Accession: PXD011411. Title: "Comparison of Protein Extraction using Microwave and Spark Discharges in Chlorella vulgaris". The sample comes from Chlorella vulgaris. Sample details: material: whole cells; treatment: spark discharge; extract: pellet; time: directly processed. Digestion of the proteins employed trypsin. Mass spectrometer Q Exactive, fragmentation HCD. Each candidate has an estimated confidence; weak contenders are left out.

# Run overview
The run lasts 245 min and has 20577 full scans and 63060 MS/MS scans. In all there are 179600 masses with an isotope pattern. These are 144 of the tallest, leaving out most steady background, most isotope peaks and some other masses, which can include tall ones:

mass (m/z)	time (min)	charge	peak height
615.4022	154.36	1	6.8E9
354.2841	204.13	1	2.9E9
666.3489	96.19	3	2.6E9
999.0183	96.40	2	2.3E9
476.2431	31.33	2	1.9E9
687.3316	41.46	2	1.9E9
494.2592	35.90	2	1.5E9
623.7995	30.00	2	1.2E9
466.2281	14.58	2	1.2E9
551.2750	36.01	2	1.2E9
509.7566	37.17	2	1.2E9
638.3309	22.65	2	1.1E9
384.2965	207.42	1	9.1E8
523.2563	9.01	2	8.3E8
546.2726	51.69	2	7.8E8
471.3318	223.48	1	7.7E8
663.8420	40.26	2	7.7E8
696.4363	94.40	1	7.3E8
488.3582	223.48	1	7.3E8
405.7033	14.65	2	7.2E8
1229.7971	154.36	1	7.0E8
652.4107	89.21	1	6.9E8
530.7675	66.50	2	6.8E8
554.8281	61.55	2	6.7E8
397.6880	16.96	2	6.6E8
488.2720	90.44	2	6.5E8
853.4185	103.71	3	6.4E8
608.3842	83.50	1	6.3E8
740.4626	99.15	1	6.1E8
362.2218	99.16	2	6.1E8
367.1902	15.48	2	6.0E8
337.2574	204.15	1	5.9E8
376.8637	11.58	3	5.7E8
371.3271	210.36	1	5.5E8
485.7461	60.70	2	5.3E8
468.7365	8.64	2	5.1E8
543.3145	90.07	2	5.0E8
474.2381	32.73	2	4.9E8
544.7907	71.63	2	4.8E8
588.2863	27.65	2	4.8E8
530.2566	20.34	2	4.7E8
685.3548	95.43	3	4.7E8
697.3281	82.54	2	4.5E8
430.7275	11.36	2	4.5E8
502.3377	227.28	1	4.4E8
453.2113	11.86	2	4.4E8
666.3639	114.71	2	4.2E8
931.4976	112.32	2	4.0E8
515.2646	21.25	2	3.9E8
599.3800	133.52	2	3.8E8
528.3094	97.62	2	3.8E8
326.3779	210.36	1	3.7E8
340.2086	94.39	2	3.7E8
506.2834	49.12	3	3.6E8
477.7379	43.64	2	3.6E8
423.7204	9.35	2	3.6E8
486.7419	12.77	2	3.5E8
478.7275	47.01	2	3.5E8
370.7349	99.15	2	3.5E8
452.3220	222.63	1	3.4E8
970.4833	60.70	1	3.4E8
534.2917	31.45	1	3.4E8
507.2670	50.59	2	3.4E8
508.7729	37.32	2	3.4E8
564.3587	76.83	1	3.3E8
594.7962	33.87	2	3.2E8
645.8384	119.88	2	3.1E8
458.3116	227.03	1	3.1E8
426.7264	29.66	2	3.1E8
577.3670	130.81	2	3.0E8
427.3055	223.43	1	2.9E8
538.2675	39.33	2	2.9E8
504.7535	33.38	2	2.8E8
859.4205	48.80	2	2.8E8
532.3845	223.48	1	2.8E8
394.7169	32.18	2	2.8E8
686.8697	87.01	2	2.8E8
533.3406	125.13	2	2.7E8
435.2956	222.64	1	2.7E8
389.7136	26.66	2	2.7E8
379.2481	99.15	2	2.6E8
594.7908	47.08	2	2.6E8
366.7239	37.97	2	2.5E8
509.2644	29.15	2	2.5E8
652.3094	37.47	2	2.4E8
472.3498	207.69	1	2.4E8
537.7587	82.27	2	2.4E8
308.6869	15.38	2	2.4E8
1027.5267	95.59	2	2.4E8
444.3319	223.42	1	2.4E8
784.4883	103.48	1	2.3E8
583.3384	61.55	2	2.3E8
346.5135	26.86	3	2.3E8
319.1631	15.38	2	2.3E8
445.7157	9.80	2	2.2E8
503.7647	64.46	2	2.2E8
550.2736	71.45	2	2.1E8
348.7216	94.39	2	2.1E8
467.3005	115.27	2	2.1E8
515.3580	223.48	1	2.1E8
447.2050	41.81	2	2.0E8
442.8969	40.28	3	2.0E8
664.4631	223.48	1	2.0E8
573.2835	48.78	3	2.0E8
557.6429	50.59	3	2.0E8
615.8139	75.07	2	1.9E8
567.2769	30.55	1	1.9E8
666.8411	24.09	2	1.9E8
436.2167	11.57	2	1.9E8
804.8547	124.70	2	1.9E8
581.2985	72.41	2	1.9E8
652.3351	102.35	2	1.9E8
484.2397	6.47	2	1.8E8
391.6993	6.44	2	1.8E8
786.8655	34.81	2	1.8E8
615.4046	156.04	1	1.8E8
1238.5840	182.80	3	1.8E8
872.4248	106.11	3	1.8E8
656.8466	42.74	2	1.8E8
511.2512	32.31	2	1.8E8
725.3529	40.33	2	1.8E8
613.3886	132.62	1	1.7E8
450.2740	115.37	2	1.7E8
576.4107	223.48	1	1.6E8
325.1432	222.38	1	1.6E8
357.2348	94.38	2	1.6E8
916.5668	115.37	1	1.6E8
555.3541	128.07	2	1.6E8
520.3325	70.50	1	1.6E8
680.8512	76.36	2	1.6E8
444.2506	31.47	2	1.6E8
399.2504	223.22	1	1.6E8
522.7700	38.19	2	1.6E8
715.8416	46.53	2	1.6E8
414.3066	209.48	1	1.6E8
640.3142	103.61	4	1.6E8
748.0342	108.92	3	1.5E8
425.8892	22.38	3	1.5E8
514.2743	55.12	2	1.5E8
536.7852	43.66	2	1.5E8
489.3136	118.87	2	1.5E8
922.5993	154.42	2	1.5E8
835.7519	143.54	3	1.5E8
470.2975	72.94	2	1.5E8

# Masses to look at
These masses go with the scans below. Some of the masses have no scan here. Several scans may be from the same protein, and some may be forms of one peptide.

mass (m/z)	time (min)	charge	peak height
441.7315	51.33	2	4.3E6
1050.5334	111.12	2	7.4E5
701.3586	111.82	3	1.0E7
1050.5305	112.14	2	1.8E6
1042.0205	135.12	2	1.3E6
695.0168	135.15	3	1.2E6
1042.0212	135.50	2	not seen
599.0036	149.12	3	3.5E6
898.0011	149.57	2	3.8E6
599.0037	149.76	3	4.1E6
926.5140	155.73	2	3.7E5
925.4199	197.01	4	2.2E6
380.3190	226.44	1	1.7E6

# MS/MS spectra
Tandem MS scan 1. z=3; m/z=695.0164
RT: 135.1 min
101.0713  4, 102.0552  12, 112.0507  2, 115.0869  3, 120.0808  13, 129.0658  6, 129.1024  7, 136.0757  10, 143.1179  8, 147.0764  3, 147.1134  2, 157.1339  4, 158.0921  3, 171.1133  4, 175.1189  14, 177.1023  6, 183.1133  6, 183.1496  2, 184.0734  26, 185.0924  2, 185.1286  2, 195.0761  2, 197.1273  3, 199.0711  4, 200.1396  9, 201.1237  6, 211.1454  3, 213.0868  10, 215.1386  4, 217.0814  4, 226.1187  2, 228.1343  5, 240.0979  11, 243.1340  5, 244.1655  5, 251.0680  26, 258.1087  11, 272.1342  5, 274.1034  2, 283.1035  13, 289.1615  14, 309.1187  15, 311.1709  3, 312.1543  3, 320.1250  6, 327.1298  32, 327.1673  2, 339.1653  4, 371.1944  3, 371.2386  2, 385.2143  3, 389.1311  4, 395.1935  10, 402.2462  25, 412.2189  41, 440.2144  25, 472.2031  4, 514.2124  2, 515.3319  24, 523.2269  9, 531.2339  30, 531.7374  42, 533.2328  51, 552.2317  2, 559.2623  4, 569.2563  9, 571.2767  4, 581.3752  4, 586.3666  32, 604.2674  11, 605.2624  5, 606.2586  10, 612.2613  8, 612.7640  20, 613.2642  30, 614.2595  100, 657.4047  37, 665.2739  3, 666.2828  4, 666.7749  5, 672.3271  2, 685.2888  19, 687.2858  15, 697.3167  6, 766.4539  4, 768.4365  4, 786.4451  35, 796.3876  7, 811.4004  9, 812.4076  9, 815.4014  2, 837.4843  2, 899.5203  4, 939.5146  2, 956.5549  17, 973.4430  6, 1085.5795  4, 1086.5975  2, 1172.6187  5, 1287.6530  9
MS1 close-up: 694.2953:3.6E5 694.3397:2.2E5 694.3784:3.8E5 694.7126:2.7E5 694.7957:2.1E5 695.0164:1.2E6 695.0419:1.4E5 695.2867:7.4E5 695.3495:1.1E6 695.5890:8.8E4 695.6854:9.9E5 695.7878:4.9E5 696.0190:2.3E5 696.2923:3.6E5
Plausible peptides:
1. (-17.03)-QTNIEQVDSEGLEAAILNR (firm, 99%)
Fragment matches:
* 412.2189 = a_4
* 657.4047 = y_6
* 786.4451 = y_7
* 327.1298 = b_3
* 586.3666 = y_5
* 402.2462 = y_3
* 440.2144 = b_4
* 515.3319 = y_4
* 956.5549 = y_9
* 309.1187 = b_3-H2O
* 175.1189 = y_1
* 289.1615 = y_2
* 102.0552 = immonium E
* 213.0868 = b_2
* 569.2563 = b_5
* 1287.6530 = y_12
* 796.3876 = b_7
* 697.3167 = b_6
* 272.1342 = y_2-NH3
* 1172.6187 = y_11
* 101.0713 = immonium Q
* 768.4365 = y_7-H2O
* 472.2031 = int EQVD
* 389.1311 = int DSEG
* 158.0921 = y_1-NH3
* 371.1944 = int IEQ
* 195.0761 = b_2-H2O
* 274.1034 = int SEG
* 185.0924 = a_2
* 552.2317 = b_5-NH3

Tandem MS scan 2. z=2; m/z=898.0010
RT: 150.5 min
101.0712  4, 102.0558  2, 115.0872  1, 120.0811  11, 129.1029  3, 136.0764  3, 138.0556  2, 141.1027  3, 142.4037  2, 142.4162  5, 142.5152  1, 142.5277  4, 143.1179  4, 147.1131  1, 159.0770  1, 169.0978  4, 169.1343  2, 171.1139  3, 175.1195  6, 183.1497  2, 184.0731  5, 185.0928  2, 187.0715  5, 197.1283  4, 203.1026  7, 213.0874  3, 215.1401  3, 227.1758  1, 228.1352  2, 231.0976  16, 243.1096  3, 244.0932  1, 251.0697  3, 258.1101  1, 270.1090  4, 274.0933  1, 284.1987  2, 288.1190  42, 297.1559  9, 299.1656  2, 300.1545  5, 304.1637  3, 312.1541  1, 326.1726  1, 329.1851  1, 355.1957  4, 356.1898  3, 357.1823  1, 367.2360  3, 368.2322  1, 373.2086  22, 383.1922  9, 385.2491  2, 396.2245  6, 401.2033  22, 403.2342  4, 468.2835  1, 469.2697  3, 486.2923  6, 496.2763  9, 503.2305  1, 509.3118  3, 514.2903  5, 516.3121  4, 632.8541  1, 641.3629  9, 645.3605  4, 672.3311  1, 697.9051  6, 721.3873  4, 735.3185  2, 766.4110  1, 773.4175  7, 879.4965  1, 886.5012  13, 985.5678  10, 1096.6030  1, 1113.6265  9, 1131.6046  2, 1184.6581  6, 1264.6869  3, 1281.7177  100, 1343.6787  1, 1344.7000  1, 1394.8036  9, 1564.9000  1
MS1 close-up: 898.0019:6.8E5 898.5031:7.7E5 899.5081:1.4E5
Plausible peptides:
1. TEGLLPAQVIQEIVER (firm, 99%)
Fragment matches:
* 1281.7177 = y_11
* 288.1190 = b_3
* 401.2033 = b_4
* 373.2086 = a_4
* 231.0976 = b_2
* 886.5012 = y_7
* 985.5678 = y_8
* 297.1559 = int PAQ
* 641.3629 = y_11²⁺
* 1394.8036 = y_12
* 383.1922 = b_4-H2O
* 496.2763 = b_5-H2O
* 1113.6265 = y_9
* 773.4175 = y_6
* 203.1026 = a_2
* 486.2923 = a_5
* 396.2245 = int PAQV
* 697.9051 = y_12²⁺
* 1184.6581 = y_10
* 175.1195 = y_1
* 300.1545 = int EGL
* 514.2903 = b_5
* 187.0715 = int EG
* 101.0712 = immonium Q
* 270.1090 = b_3-H2O
* 516.3121 = y_4
* 169.0978 = int PA
* 143.1179 = int GL-CO
* 403.2342 = y_3
* 645.3605 = y_5
* 141.1027 = int PA-CO
* 213.0874 = b_2-H2O
* 1264.6869 = y_11-NH3
* 509.3118 = int PAQVI
* 171.1139 = int GL
* 304.1637 = y_2
* 228.1352 = int QV
* 102.0558 = immonium E
* 284.1987 = int GLL
* 1564.9000 = y_14
* 159.0770 = int EG-CO
* 1096.6030 = y_9-NH3
* 632.8541 = y_11-NH3²⁺
* 227.1758 = int LL
* 258.1101 = int QE

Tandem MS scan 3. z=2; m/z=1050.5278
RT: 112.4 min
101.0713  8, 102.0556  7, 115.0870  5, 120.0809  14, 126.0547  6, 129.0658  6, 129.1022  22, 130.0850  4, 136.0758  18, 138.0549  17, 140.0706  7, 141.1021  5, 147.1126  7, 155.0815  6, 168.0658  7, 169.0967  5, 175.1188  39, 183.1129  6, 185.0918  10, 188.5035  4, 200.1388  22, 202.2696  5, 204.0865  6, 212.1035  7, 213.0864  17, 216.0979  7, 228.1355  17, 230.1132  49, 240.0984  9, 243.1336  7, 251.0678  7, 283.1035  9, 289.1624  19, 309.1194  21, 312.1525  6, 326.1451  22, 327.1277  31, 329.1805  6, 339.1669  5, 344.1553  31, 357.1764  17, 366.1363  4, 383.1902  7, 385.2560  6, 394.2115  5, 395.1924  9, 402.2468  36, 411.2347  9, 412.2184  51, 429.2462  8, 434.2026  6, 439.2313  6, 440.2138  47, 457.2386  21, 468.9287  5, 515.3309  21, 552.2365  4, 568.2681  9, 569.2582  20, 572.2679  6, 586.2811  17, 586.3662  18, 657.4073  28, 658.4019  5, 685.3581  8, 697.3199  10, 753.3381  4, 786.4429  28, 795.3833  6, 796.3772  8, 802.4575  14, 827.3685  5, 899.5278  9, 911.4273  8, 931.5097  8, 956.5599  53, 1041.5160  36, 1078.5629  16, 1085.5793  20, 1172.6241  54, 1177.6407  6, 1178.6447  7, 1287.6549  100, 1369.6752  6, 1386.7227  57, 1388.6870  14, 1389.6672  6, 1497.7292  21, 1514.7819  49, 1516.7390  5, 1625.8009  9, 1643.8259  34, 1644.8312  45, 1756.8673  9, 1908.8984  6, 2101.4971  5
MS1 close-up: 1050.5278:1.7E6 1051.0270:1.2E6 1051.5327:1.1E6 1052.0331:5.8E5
Against scan 1, the neutral mass is about 17.01 Da heavier. The peaks in common include scan 1's y_3, y_4, y_5, y_6, y_7, y_9, y_11 and y_12. Shifted by that mass: scan 1's b_4 to 457.2386, b_5 to 586.2811.
Plausible peptides:
1. QTNIEQVDSEGLEAAILNR (firm, 99%)
Fragment matches:
* 1287.6549 = y_12
* 1386.7227 = y_13
* 1172.6241 = y_11
* 956.5599 = y_9
* 230.1132 = b_2
* 1514.7819 = y_14
* 440.2138 = b_4-NH3
* 1644.8312 = y_15 iso1
* 175.1188 = y_1
* 1041.5160 = p-H2O²⁺
* 402.2468 = y_3
* 1643.8259 = y_15
* 344.1553 = b_3
* 327.1277 = b_3-NH3
* 657.4073 = y_6
* 786.4429 = y_7
* 326.1451 = b_3-H2O
* 200.1388 = int NI-CO
* 515.3309 = y_4
* 1497.7292 = y_14-NH3
* 457.2386 = b_4
* 569.2582 = b_5-NH3
* 1085.5793 = y_10
* 289.1624 = y_2
* 586.3662 = y_5
* 213.0864 = b_2-NH3
* 357.1764 = int NIE
* 586.2811 = b_5
* 228.1355 = int NI
* 697.3199 = b_6-NH3
* 899.5278 = y_8
* 568.2681 = b_5-H2O
* 1625.8009 = y_15-H2O
* 101.0713 = a_1
* 796.3772 = b_7-NH3
* 685.3581 = y_13-NH3²⁺
* 429.2462 = a_4
* 212.1035 = b_2-H2O
* 243.1336 = int IE
* 216.0979 = int TN
* 102.0556 = immonium E
* 439.2313 = b_4-H2O
* 1369.6752 = y_13-NH3
* 329.1805 = int TNI
* 1908.8984 = b_18-NH3
* 339.1669 = int NIE-H2O

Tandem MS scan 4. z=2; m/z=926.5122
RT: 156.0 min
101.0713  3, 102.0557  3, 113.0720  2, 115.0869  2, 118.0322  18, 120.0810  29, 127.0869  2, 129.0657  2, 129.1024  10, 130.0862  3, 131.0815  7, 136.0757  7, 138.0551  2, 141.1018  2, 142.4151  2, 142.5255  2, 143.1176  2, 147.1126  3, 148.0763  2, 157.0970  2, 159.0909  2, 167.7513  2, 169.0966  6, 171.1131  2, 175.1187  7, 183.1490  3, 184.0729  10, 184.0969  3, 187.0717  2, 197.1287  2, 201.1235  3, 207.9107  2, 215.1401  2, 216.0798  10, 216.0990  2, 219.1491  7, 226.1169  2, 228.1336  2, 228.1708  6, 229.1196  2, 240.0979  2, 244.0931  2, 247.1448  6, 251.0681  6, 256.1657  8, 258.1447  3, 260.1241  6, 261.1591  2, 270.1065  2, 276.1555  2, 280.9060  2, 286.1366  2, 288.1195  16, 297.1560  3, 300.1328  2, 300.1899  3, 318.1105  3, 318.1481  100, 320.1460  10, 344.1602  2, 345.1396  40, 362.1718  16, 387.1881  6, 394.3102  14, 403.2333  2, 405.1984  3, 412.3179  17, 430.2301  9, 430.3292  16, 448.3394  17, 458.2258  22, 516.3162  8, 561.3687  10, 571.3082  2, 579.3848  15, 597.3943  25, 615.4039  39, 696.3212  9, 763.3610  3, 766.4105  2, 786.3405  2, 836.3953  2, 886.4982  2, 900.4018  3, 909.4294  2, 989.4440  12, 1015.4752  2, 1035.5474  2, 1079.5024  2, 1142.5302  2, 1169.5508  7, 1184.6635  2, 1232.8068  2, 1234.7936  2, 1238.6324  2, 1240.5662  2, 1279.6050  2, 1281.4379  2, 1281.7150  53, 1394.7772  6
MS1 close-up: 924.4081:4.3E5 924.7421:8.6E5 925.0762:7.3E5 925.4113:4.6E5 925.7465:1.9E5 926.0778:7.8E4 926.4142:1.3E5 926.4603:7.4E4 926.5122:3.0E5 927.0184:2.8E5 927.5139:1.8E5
Against scan 2, this peptide measures about 57.02 Da heavier. Recurring here: scan 2's y_1, y_3, y_4, y_7, y_10 and y_11. Moved by the same mass: that scan's b_2 to 288.1195, b_3 to 345.1396, b_4 to 458.2258, b_5 to 571.3082.
Plausible peptides:
1. (+57.02)-TEGLLPAQVIQEIVER (fair, 70%)
Fragment matches:
* 1281.7150 = y_11
* 345.1396 = b_3
* 458.2258 = b_4
* 288.1195 = b_2
* 430.2301 = a_4
* 516.3162 = y_4
* 175.1187 = y_1
* 131.0815 = a_1
* 260.1241 = a_2
* 101.0713 = immonium Q
* 102.0557 = immonium E
* 297.1560 = int PAQ
* 886.4982 = y_7
* 571.3082 = b_5
* 1184.6635 = y_10
* 403.2333 = y_3
* 270.1065 = b_2-H2O

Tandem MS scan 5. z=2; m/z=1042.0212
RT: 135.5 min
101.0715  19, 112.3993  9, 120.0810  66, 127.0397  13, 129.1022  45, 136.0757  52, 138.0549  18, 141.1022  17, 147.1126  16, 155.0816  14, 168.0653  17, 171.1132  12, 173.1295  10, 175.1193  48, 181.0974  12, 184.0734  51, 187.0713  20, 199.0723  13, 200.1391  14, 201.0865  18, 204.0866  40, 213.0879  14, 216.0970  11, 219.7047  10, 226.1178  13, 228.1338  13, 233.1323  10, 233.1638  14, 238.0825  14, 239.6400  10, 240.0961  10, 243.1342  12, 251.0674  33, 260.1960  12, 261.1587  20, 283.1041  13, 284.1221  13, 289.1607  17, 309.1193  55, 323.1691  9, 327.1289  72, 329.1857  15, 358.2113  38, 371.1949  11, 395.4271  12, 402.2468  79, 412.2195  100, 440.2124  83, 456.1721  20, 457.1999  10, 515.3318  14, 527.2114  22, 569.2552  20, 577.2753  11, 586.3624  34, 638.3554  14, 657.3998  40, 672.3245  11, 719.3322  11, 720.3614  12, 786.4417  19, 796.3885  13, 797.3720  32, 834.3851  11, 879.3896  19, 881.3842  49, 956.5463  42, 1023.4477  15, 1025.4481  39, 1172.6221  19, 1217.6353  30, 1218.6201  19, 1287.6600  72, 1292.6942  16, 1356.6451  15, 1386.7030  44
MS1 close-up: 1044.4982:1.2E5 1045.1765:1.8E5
Same neutral mass as scan 1, in a different charge state and at about the same time. Shared peaks include that scan's y_3, y_4, y_5, y_6, y_7, y_9, y_11 and y_12.
Plausible peptides:
1. (-17.03)-QTNIEQVDSEGLEAAILNR (firm, 99%)
Fragment matches:
* 412.2195 = a_4
* 440.2124 = b_4
* 402.2468 = y_3
* 327.1289 = b_3
* 1287.6600 = y_12
* 309.1193 = b_3-H2O
* 175.1193 = y_1
* 1386.7030 = y_13
* 956.5463 = y_9
* 657.3998 = y_6
* 586.3624 = y_5
* 569.2552 = b_5
* 786.4417 = y_7
* 101.0715 = immonium Q
* 1172.6221 = y_11
* 289.1607 = y_2
* 515.3318 = y_4
* 213.0879 = b_2
* 796.3885 = b_7

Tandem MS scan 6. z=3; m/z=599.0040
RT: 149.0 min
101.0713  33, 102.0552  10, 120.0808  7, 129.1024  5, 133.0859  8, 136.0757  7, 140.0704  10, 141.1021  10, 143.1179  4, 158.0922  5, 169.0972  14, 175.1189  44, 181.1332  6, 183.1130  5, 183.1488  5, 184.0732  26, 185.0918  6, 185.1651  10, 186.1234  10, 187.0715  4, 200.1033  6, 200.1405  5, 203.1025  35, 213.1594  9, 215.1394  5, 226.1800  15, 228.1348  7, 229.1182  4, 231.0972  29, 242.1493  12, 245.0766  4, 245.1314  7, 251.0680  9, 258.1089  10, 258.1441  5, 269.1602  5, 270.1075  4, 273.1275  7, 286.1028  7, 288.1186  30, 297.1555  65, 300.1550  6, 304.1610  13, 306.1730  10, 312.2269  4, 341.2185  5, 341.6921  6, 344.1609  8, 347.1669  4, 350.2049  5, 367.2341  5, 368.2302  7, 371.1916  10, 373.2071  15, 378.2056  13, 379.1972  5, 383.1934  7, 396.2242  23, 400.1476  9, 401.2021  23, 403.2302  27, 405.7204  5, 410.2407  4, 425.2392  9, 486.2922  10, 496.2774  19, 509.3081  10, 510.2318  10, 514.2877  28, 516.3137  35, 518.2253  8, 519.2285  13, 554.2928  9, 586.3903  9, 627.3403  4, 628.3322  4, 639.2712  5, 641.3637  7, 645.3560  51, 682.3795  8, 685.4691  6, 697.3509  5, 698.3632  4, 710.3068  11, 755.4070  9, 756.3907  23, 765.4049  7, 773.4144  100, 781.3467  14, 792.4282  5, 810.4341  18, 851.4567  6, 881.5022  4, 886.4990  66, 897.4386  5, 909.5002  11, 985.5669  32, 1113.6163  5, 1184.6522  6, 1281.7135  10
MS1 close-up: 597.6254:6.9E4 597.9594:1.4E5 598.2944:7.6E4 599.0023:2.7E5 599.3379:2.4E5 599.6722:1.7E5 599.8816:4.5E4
Same neutral mass as scan 2, in a different charge state. Shared peaks include scan 2's y_5, y_6, y_7, y_8, y_9, y_10, y_11 and y_11²⁺.
Plausible peptides:
1. TEGLLPAQVIQEIVER (firm, 99%)
Fragment matches:
* 773.4144 = y_6
* 886.4990 = y_7
* 297.1555 = int PAQ
* 645.3560 = y_5
* 175.1189 = y_1
* 516.3137 = y_4
* 203.1025 = a_2
* 101.0713 = immonium Q
* 985.5669 = y_8
* 288.1186 = b_3
* 231.0972 = b_2
* 514.2877 = b_5
* 403.2302 = y_3
* 756.3907 = y_6-NH3
* 396.2242 = int PAQV
* 401.2021 = b_4
* 496.2774 = b_5-H2O
* 810.4341 = b_8
* 373.2071 = a_4
* 169.0972 = int PA
* 378.2056 = y_6-H2O²⁺
* 304.1610 = y_2
* 242.1493 = int IQ
* 909.5002 = b_9
* 258.1089 = int QE
* 1281.7135 = y_11
* 102.0552 = immonium E
* 486.2922 = a_5
* 185.1651 = int VI-CO
* 141.1021 = int PA-CO
* 509.3081 = int PAQVI
* 371.1916 = int IQE
* 213.1594 = int VI
* 755.4070 = y_6-H2O
* 682.3795 = b_7
* 383.1934 = b_4-H2O
* 641.3637 = y_11²⁺
* 228.1348 = int QV
* 200.1033 = int AQ
* 1184.6522 = y_10
* 300.1550 = int EGL
* 1113.6163 = y_9
* 158.0922 = y_1-NH3
* 200.1405 = int QV-CO
* 341.2185 = int QVI
* 792.4282 = b_8-H2O
* 627.3403 = y_5-H2O
* 229.1182 = int VE
* 410.2407 = int LPAQ
* 270.1075 = b_3-H2O
* 628.3322 = y_5-NH3
* 881.5022 = a_9
* 187.0715 = int EG

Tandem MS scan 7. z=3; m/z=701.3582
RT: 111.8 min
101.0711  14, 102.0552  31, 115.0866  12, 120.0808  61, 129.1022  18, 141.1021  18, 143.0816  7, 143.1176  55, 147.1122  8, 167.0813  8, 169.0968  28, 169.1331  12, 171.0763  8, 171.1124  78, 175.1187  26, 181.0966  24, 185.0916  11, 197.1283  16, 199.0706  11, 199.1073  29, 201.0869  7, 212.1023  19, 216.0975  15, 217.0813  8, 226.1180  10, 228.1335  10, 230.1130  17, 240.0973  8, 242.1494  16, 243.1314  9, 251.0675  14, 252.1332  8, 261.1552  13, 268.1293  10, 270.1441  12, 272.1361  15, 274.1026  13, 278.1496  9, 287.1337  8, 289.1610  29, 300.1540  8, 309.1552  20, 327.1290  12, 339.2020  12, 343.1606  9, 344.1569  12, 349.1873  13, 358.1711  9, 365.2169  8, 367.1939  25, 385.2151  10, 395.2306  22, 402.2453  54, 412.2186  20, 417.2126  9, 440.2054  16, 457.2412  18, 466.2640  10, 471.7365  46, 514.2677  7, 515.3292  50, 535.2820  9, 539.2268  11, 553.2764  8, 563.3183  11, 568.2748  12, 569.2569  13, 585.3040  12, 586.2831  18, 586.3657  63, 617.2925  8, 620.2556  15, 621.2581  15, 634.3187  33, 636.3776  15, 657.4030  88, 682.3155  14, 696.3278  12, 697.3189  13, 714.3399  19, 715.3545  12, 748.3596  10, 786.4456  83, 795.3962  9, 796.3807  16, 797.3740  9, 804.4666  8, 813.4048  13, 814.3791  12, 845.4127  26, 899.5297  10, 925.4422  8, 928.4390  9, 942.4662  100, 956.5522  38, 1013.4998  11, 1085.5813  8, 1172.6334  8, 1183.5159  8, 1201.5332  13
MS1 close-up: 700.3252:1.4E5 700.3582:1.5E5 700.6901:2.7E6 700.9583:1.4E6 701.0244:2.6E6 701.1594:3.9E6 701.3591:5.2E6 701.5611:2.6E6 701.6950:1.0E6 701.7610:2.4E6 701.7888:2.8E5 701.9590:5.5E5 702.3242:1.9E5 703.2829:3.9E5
Plausible peptides:
1. QTNIEQVDSEGLEAAILNR selected as M+2 (firm, 99%)
Fragment matches:
* 657.4030 = y_6
* 786.4456 = y_7
* 586.3657 = y_5
* 402.2453 = y_3
* 515.3292 = y_4
* 956.5522 = y_9
* 102.0552 = immonium E
* 289.1610 = y_2
* 175.1187 = y_1
* 714.3399 = b_6
* 212.1023 = b_2-H2O
* 586.2831 = b_5
* 457.2412 = b_4
* 230.1130 = b_2
* 796.3807 = b_7-NH3
* 272.1361 = y_2-NH3
* 101.0711 = a_1
* 697.3189 = b_6-NH3
* 1201.5332 = b_11
* 813.4048 = b_7
* 569.2569 = b_5-NH3
* 274.1026 = int SEG
* 327.1290 = b_3-NH3
* 344.1569 = b_3
* 568.2748 = b_5-H2O
* 696.3278 = b_6-H2O
* 385.2151 = y_3-NH3
* 899.5297 = y_8
* 343.1606 = int QVD
* 795.3962 = b_7-H2O
* 928.4390 = b_8
* 1172.6334 = y_11
* 300.1540 = int EGL
* 1183.5159 = b_11-H2O

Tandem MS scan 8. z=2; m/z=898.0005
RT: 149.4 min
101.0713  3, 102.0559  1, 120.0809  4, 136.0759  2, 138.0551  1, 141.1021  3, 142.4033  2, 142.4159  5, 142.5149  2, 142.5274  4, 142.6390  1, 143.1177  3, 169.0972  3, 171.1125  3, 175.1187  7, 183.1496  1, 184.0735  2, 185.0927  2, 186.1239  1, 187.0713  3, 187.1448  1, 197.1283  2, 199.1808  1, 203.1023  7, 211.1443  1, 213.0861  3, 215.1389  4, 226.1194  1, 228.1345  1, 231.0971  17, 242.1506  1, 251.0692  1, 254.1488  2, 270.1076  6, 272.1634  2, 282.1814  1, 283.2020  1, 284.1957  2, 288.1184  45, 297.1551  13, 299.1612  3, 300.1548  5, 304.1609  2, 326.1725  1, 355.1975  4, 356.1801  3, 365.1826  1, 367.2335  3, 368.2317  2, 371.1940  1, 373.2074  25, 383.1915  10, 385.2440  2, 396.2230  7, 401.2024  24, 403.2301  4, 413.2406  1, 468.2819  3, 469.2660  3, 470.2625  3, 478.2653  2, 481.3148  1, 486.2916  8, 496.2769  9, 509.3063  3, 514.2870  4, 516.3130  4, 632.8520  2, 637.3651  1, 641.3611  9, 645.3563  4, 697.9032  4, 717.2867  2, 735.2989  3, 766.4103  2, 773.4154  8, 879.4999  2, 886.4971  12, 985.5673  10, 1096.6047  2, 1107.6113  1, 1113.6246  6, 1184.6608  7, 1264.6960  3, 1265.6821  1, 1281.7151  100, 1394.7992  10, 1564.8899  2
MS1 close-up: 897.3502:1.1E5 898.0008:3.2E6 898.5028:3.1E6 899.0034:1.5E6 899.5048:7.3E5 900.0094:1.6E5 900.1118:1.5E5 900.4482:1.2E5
Same precursor as scan 2. Recurring here: that scan's y_8, y_9, y_10, y_11, y_11²⁺, y_12, y_12²⁺ and y_14.
Plausible peptides:
1. TEGLLPAQVIQEIVER (firm, 99%)
Fragment matches:
* 1281.7151 = y_11
* 288.1184 = b_3
* 373.2074 = a_4
* 401.2024 = b_4
* 231.0971 = b_2
* 297.1551 = int PAQ
* 886.4971 = y_7
* 383.1915 = b_4-H2O
* 985.5673 = y_8
* 1394.7992 = y_12
* 641.3611 = y_11²⁺
* 496.2769 = b_5-H2O
* 486.2916 = a_5
* 773.4154 = y_6
* 396.2230 = int PAQV
* 175.1187 = y_1
* 1184.6608 = y_10
* 203.1023 = a_2
* 1113.6246 = y_9
* 270.1076 = b_3-H2O
* 300.1548 = int EGL
* 697.9032 = y_12²⁺
* 645.3563 = y_5
* 514.2870 = b_5
* 403.2301 = y_3
* 516.3130 = y_4
* 171.1125 = int GL
* 169.0972 = int PA
* 141.1021 = int PA-CO
* 187.0713 = int EG
* 143.1177 = int GL-CO
* 101.0713 = immonium Q
* 509.3063 = int PAQVI
* 1264.6960 = y_11-NH3
* 213.0861 = b_2-H2O
* 470.2625 = int VIQE
* 304.1609 = y_2
* 284.1957 = int GLL
* 1096.6047 = y_9-NH3
* 1564.8899 = y_14
* 632.8520 = y_11-NH3²⁺
* 413.2406 = int EGLL
* 637.3651 = int PAQVIQ
* 228.1345 = int QV
* 183.1496 = int LP-CO
* 102.0559 = immonium E
* 371.1940 = int IQE
* 211.1443 = int LP
* 282.1814 = int LPA
* 242.1506 = int IQ

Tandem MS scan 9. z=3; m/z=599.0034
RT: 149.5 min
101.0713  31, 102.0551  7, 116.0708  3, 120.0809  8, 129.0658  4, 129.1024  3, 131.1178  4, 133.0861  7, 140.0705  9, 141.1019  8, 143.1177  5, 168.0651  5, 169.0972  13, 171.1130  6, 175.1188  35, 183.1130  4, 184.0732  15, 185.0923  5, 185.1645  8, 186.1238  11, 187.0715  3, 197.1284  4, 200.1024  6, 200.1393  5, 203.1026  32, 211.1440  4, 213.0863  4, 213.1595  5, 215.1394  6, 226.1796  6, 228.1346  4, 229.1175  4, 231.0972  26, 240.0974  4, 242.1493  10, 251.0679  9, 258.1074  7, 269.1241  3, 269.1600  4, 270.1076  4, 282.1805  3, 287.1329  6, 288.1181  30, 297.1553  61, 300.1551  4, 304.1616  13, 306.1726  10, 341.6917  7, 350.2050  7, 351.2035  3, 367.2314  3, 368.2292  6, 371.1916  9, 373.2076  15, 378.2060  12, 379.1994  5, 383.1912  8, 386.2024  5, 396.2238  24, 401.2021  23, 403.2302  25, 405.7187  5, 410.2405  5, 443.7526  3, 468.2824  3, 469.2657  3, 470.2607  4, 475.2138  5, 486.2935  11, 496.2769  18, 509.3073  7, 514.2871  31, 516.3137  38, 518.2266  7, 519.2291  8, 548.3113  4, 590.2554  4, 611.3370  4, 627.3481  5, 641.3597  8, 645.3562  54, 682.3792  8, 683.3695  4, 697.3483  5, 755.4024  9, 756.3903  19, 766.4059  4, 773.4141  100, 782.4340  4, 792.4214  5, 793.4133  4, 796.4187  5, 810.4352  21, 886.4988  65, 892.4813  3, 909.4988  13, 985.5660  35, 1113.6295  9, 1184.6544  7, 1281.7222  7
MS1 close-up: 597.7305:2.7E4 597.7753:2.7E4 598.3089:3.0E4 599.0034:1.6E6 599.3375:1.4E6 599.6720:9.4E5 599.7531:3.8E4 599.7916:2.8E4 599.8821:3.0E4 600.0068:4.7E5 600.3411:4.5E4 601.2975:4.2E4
The same neutral mass as scan 2, in a different charge state. The peaks in common include that scan's y_5, y_6, y_7, y_8, y_9, y_10, y_11 and y_11²⁺.
Plausible peptides:
1. TEGLLPAQVIQEIVER (firm, 99%)
Fragment matches:
* 773.4141 = y_6
* 886.4988 = y_7
* 297.1553 = int PAQ
* 645.3562 = y_5
* 516.3137 = y_4
* 175.1188 = y_1
* 985.5660 = y_8
* 203.1026 = a_2
* 101.0713 = immonium Q
* 514.2871 = b_5
* 288.1181 = b_3
* 231.0972 = b_2
* 403.2302 = y_3
* 396.2238 = int PAQV
* 401.2021 = b_4
* 810.4352 = b_8
* 756.3903 = y_6-NH3
* 496.2769 = b_5-H2O
* 373.2076 = a_4
* 909.4988 = b_9
* 169.0972 = int PA
* 304.1616 = y_2
* 378.2060 = y_6-H2O²⁺
* 486.2935 = a_5
* 242.1493 = int IQ
* 755.4024 = y_6-H2O
* 1113.6295 = y_9
* 371.1916 = int IQE
* 141.1019 = int PA-CO
* 682.3792 = b_7
* 185.1645 = int VI-CO
* 641.3597 = y_11²⁺
* 383.1912 = b_4-H2O
* 258.1074 = int QE
* 1281.7222 = y_11
* 102.0551 = immonium E
* 509.3073 = int PAQVI
* 1184.6544 = y_10
* 200.1024 = int AQ
* 287.1329 = y_2-NH3
* 171.1130 = int GL
* 410.2405 = int LPAQ
* 627.3481 = y_5-H2O
* 792.4214 = b_8-H2O
* 200.1393 = int QV-CO
* 213.1595 = int VI
* 386.2024 = y_3-NH3
* 143.1177 = int GL-CO
* 211.1440 = int LP
* 213.0863 = b_2-H2O
* 229.1175 = int VE
* 300.1551 = int EGL
* 270.1076 = b_3-H2O
* 548.3113 = y_9-H2O²⁺
* 470.2607 = int VIQE
* 793.4133 = b_8-NH3
* 611.3370 = b_6
* 228.1346 = int QV
* 240.0974 = int QE-H2O
* 187.0715 = int EG
* 282.1805 = int LPA
* 443.7526 = y_7²⁺
* 892.4813 = b_9-NH3

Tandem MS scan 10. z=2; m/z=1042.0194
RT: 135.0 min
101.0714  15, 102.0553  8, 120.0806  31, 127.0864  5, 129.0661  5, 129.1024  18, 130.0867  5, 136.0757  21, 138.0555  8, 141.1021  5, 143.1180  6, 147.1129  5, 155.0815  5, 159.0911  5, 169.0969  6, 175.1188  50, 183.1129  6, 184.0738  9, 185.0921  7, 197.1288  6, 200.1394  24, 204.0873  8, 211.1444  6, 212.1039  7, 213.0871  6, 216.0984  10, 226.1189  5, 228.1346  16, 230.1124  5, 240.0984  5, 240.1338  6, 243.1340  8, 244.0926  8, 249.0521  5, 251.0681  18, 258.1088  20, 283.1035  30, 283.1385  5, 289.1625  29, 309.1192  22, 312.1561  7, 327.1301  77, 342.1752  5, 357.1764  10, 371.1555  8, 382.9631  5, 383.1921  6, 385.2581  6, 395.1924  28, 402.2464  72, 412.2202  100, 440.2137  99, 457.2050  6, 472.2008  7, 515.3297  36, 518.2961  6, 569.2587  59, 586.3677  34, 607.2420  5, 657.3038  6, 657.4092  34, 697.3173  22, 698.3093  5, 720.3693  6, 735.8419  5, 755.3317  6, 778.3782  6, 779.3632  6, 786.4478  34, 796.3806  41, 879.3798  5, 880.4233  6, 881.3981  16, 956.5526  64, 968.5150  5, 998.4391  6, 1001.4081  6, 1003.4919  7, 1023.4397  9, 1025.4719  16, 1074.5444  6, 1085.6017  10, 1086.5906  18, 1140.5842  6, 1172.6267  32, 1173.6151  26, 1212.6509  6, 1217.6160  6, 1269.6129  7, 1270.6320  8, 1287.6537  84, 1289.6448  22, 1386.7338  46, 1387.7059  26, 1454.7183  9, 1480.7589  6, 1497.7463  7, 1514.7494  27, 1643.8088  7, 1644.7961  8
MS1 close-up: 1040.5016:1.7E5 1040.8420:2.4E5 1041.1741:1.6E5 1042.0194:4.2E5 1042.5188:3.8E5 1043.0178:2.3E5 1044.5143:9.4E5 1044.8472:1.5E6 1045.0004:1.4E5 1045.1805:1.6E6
Same neutral mass as scan 1, in a different charge state and at about the same time. Recurring here: that scan's y_3, y_4, y_5, y_6, y_7, y_9, y_11 and y_12.
Plausible peptides:
1. (-17.03)-QTNIEQVDSEGLEAAILNR (firm, 99%)
Fragment matches:
* 412.2202 = a_4
* 440.2137 = b_4
* 1287.6537 = y_12
* 327.1301 = b_3
* 402.2464 = y_3
* 956.5526 = y_9
* 569.2587 = b_5
* 175.1188 = y_1
* 1386.7338 = y_13
* 796.3806 = b_7
* 515.3297 = y_4
* 786.4478 = y_7
* 586.3677 = y_5
* 657.4092 = y_6
* 1172.6267 = y_11
* 289.1625 = y_2
* 200.1394 = int NI-CO
* 309.1192 = b_3-H2O
* 697.3173 = b_6
* 258.1088 = int EQ
* 228.1346 = int NI
* 101.0714 = immonium Q
* 357.1764 = int NIE
* 216.0984 = int TN
* 1085.6017 = y_10
* 243.1340 = int IE
* 102.0553 = immonium E
* 1270.6320 = y_12-NH3
* 185.0921 = a_2
* 472.2008 = int EQVD
* 1497.7463 = y_14-NH3
* 213.0871 = b_2
* 778.3782 = b_7-H2O
* 998.4391 = b_9
* 779.3632 = b_7-NH3
* 230.1124 = int EQ-CO
* 240.0984 = int EQ-H2O

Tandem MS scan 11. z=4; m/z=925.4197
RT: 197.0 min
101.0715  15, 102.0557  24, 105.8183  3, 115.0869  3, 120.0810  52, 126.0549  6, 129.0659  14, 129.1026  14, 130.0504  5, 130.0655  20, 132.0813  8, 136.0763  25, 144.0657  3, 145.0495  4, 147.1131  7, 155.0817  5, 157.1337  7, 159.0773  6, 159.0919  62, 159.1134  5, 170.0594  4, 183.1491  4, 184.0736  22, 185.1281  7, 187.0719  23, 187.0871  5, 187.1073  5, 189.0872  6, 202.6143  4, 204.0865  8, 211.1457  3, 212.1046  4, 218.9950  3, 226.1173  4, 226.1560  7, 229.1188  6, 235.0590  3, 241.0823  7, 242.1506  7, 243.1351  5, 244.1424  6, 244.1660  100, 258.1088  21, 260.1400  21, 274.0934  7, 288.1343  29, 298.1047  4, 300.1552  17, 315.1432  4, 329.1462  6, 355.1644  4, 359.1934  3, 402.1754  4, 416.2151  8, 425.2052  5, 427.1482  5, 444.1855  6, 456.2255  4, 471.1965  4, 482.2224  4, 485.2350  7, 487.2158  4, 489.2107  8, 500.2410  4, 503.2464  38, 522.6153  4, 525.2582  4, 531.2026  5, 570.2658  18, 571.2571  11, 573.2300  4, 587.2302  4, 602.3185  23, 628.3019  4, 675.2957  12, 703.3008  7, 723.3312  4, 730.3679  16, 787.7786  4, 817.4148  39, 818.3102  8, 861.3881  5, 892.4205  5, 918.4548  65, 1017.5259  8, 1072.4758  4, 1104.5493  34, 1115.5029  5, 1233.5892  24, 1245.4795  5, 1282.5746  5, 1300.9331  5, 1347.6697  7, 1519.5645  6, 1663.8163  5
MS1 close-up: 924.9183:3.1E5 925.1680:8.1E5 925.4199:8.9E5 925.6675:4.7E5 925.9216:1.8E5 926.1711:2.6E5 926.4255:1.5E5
Plausible peptides: unassigned

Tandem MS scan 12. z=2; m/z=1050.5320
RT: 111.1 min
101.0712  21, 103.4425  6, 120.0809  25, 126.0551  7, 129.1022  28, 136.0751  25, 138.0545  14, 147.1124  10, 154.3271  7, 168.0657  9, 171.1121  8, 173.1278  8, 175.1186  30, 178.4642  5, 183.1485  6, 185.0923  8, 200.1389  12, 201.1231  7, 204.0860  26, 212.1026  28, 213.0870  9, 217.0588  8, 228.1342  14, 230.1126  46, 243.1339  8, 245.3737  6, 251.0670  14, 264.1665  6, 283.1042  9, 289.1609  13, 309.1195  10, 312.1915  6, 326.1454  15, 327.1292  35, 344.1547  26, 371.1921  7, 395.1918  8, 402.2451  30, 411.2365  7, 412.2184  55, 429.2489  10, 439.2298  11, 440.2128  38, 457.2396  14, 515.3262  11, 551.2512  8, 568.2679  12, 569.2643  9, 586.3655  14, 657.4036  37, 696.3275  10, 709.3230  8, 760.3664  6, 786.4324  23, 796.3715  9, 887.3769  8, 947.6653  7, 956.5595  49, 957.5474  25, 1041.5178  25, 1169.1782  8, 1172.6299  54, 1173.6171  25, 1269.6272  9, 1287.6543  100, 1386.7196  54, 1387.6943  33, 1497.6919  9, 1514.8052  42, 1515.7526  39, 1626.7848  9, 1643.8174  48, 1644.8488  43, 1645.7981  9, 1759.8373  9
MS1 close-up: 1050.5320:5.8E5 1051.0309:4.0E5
Same precursor as scan 3. Shared peaks include scan 3's y_4, y_5, y_6, y_9, y_11, y_12, y_13 and y_15.
Plausible peptides:
1. QTNIEQVDSEGLEAAILNR (firm, 99%)
Fragment matches:
* 1287.6543 = y_12
* 1386.7196 = y_13
* 1172.6299 = y_11
* 956.5595 = y_9
* 1643.8174 = y_15
* 230.1126 = b_2
* 440.2128 = b_4-NH3
* 657.4036 = y_6
* 327.1292 = b_3-NH3
* 402.2451 = y_3
* 175.1186 = y_1
* 212.1026 = b_2-H2O
* 344.1547 = b_3
* 1041.5178 = p-H2O²⁺
* 101.0712 = a_1
* 326.1454 = b_3-H2O
* 586.3655 = y_5
* 457.2396 = b_4
* 228.1342 = int NI
* 289.1609 = y_2
* 200.1389 = int NI-CO
* 568.2679 = b_5-H2O
* 439.2298 = b_4-H2O
* 515.3262 = y_4
* 696.3275 = b_6-H2O
* 1269.6272 = y_12-H2O
* 1626.7848 = y_15-NH3
* 213.0870 = b_2-NH3
* 171.1121 = int GL
* 243.1339 = int IE
* 371.1921 = int IEQ

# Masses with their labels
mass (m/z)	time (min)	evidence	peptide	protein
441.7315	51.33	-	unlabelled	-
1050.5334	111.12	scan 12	QTNIEQVDSEGLEAAILNR	Thioredoxin domain-containing protein (A0A9D4TTY6)
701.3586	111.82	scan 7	QTNIEQVDSEGLEAAILNR selected as M+2	Thioredoxin domain-containing protein (A0A9D4TTY6)
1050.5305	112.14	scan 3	QTNIEQVDSEGLEAAILNR	Thioredoxin domain-containing protein (A0A9D4TTY6)
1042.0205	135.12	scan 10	(-17.03)-QTNIEQVDSEGLEAAILNR	Thioredoxin domain-containing protein (A0A9D4TTY6)
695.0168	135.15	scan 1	(-17.03)-QTNIEQVDSEGLEAAILNR	Thioredoxin domain-containing protein (A0A9D4TTY6)
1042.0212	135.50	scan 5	(-17.03)-QTNIEQVDSEGLEAAILNR	Thioredoxin domain-containing protein (A0A9D4TTY6)
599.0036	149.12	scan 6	TEGLLPAQVIQEIVER	Thioredoxin domain-containing protein (A0A9D4TTY6)
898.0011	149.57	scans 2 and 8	TEGLLPAQVIQEIVER	Thioredoxin domain-containing protein (A0A9D4TTY6)
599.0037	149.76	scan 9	TEGLLPAQVIQEIVER	Thioredoxin domain-containing protein (A0A9D4TTY6)
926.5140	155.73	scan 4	(+57.02)-TEGLLPAQVIQEIVER (uncertain)	Thioredoxin domain-containing protein (A0A9D4TTY6), if the peptide is right
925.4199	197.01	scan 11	unlabelled	-
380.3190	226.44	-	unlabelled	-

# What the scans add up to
- Scans 1, 2, 3, 5, 6, 7, 8, 9, 10 and 12: 2 peptides of Thioredoxin domain-containing protein (D9Q98_002809, A0A9D4TTY6). These scans cover residues 54-72 and 145-160 of its 172 residues. Scan 4 may belong here too.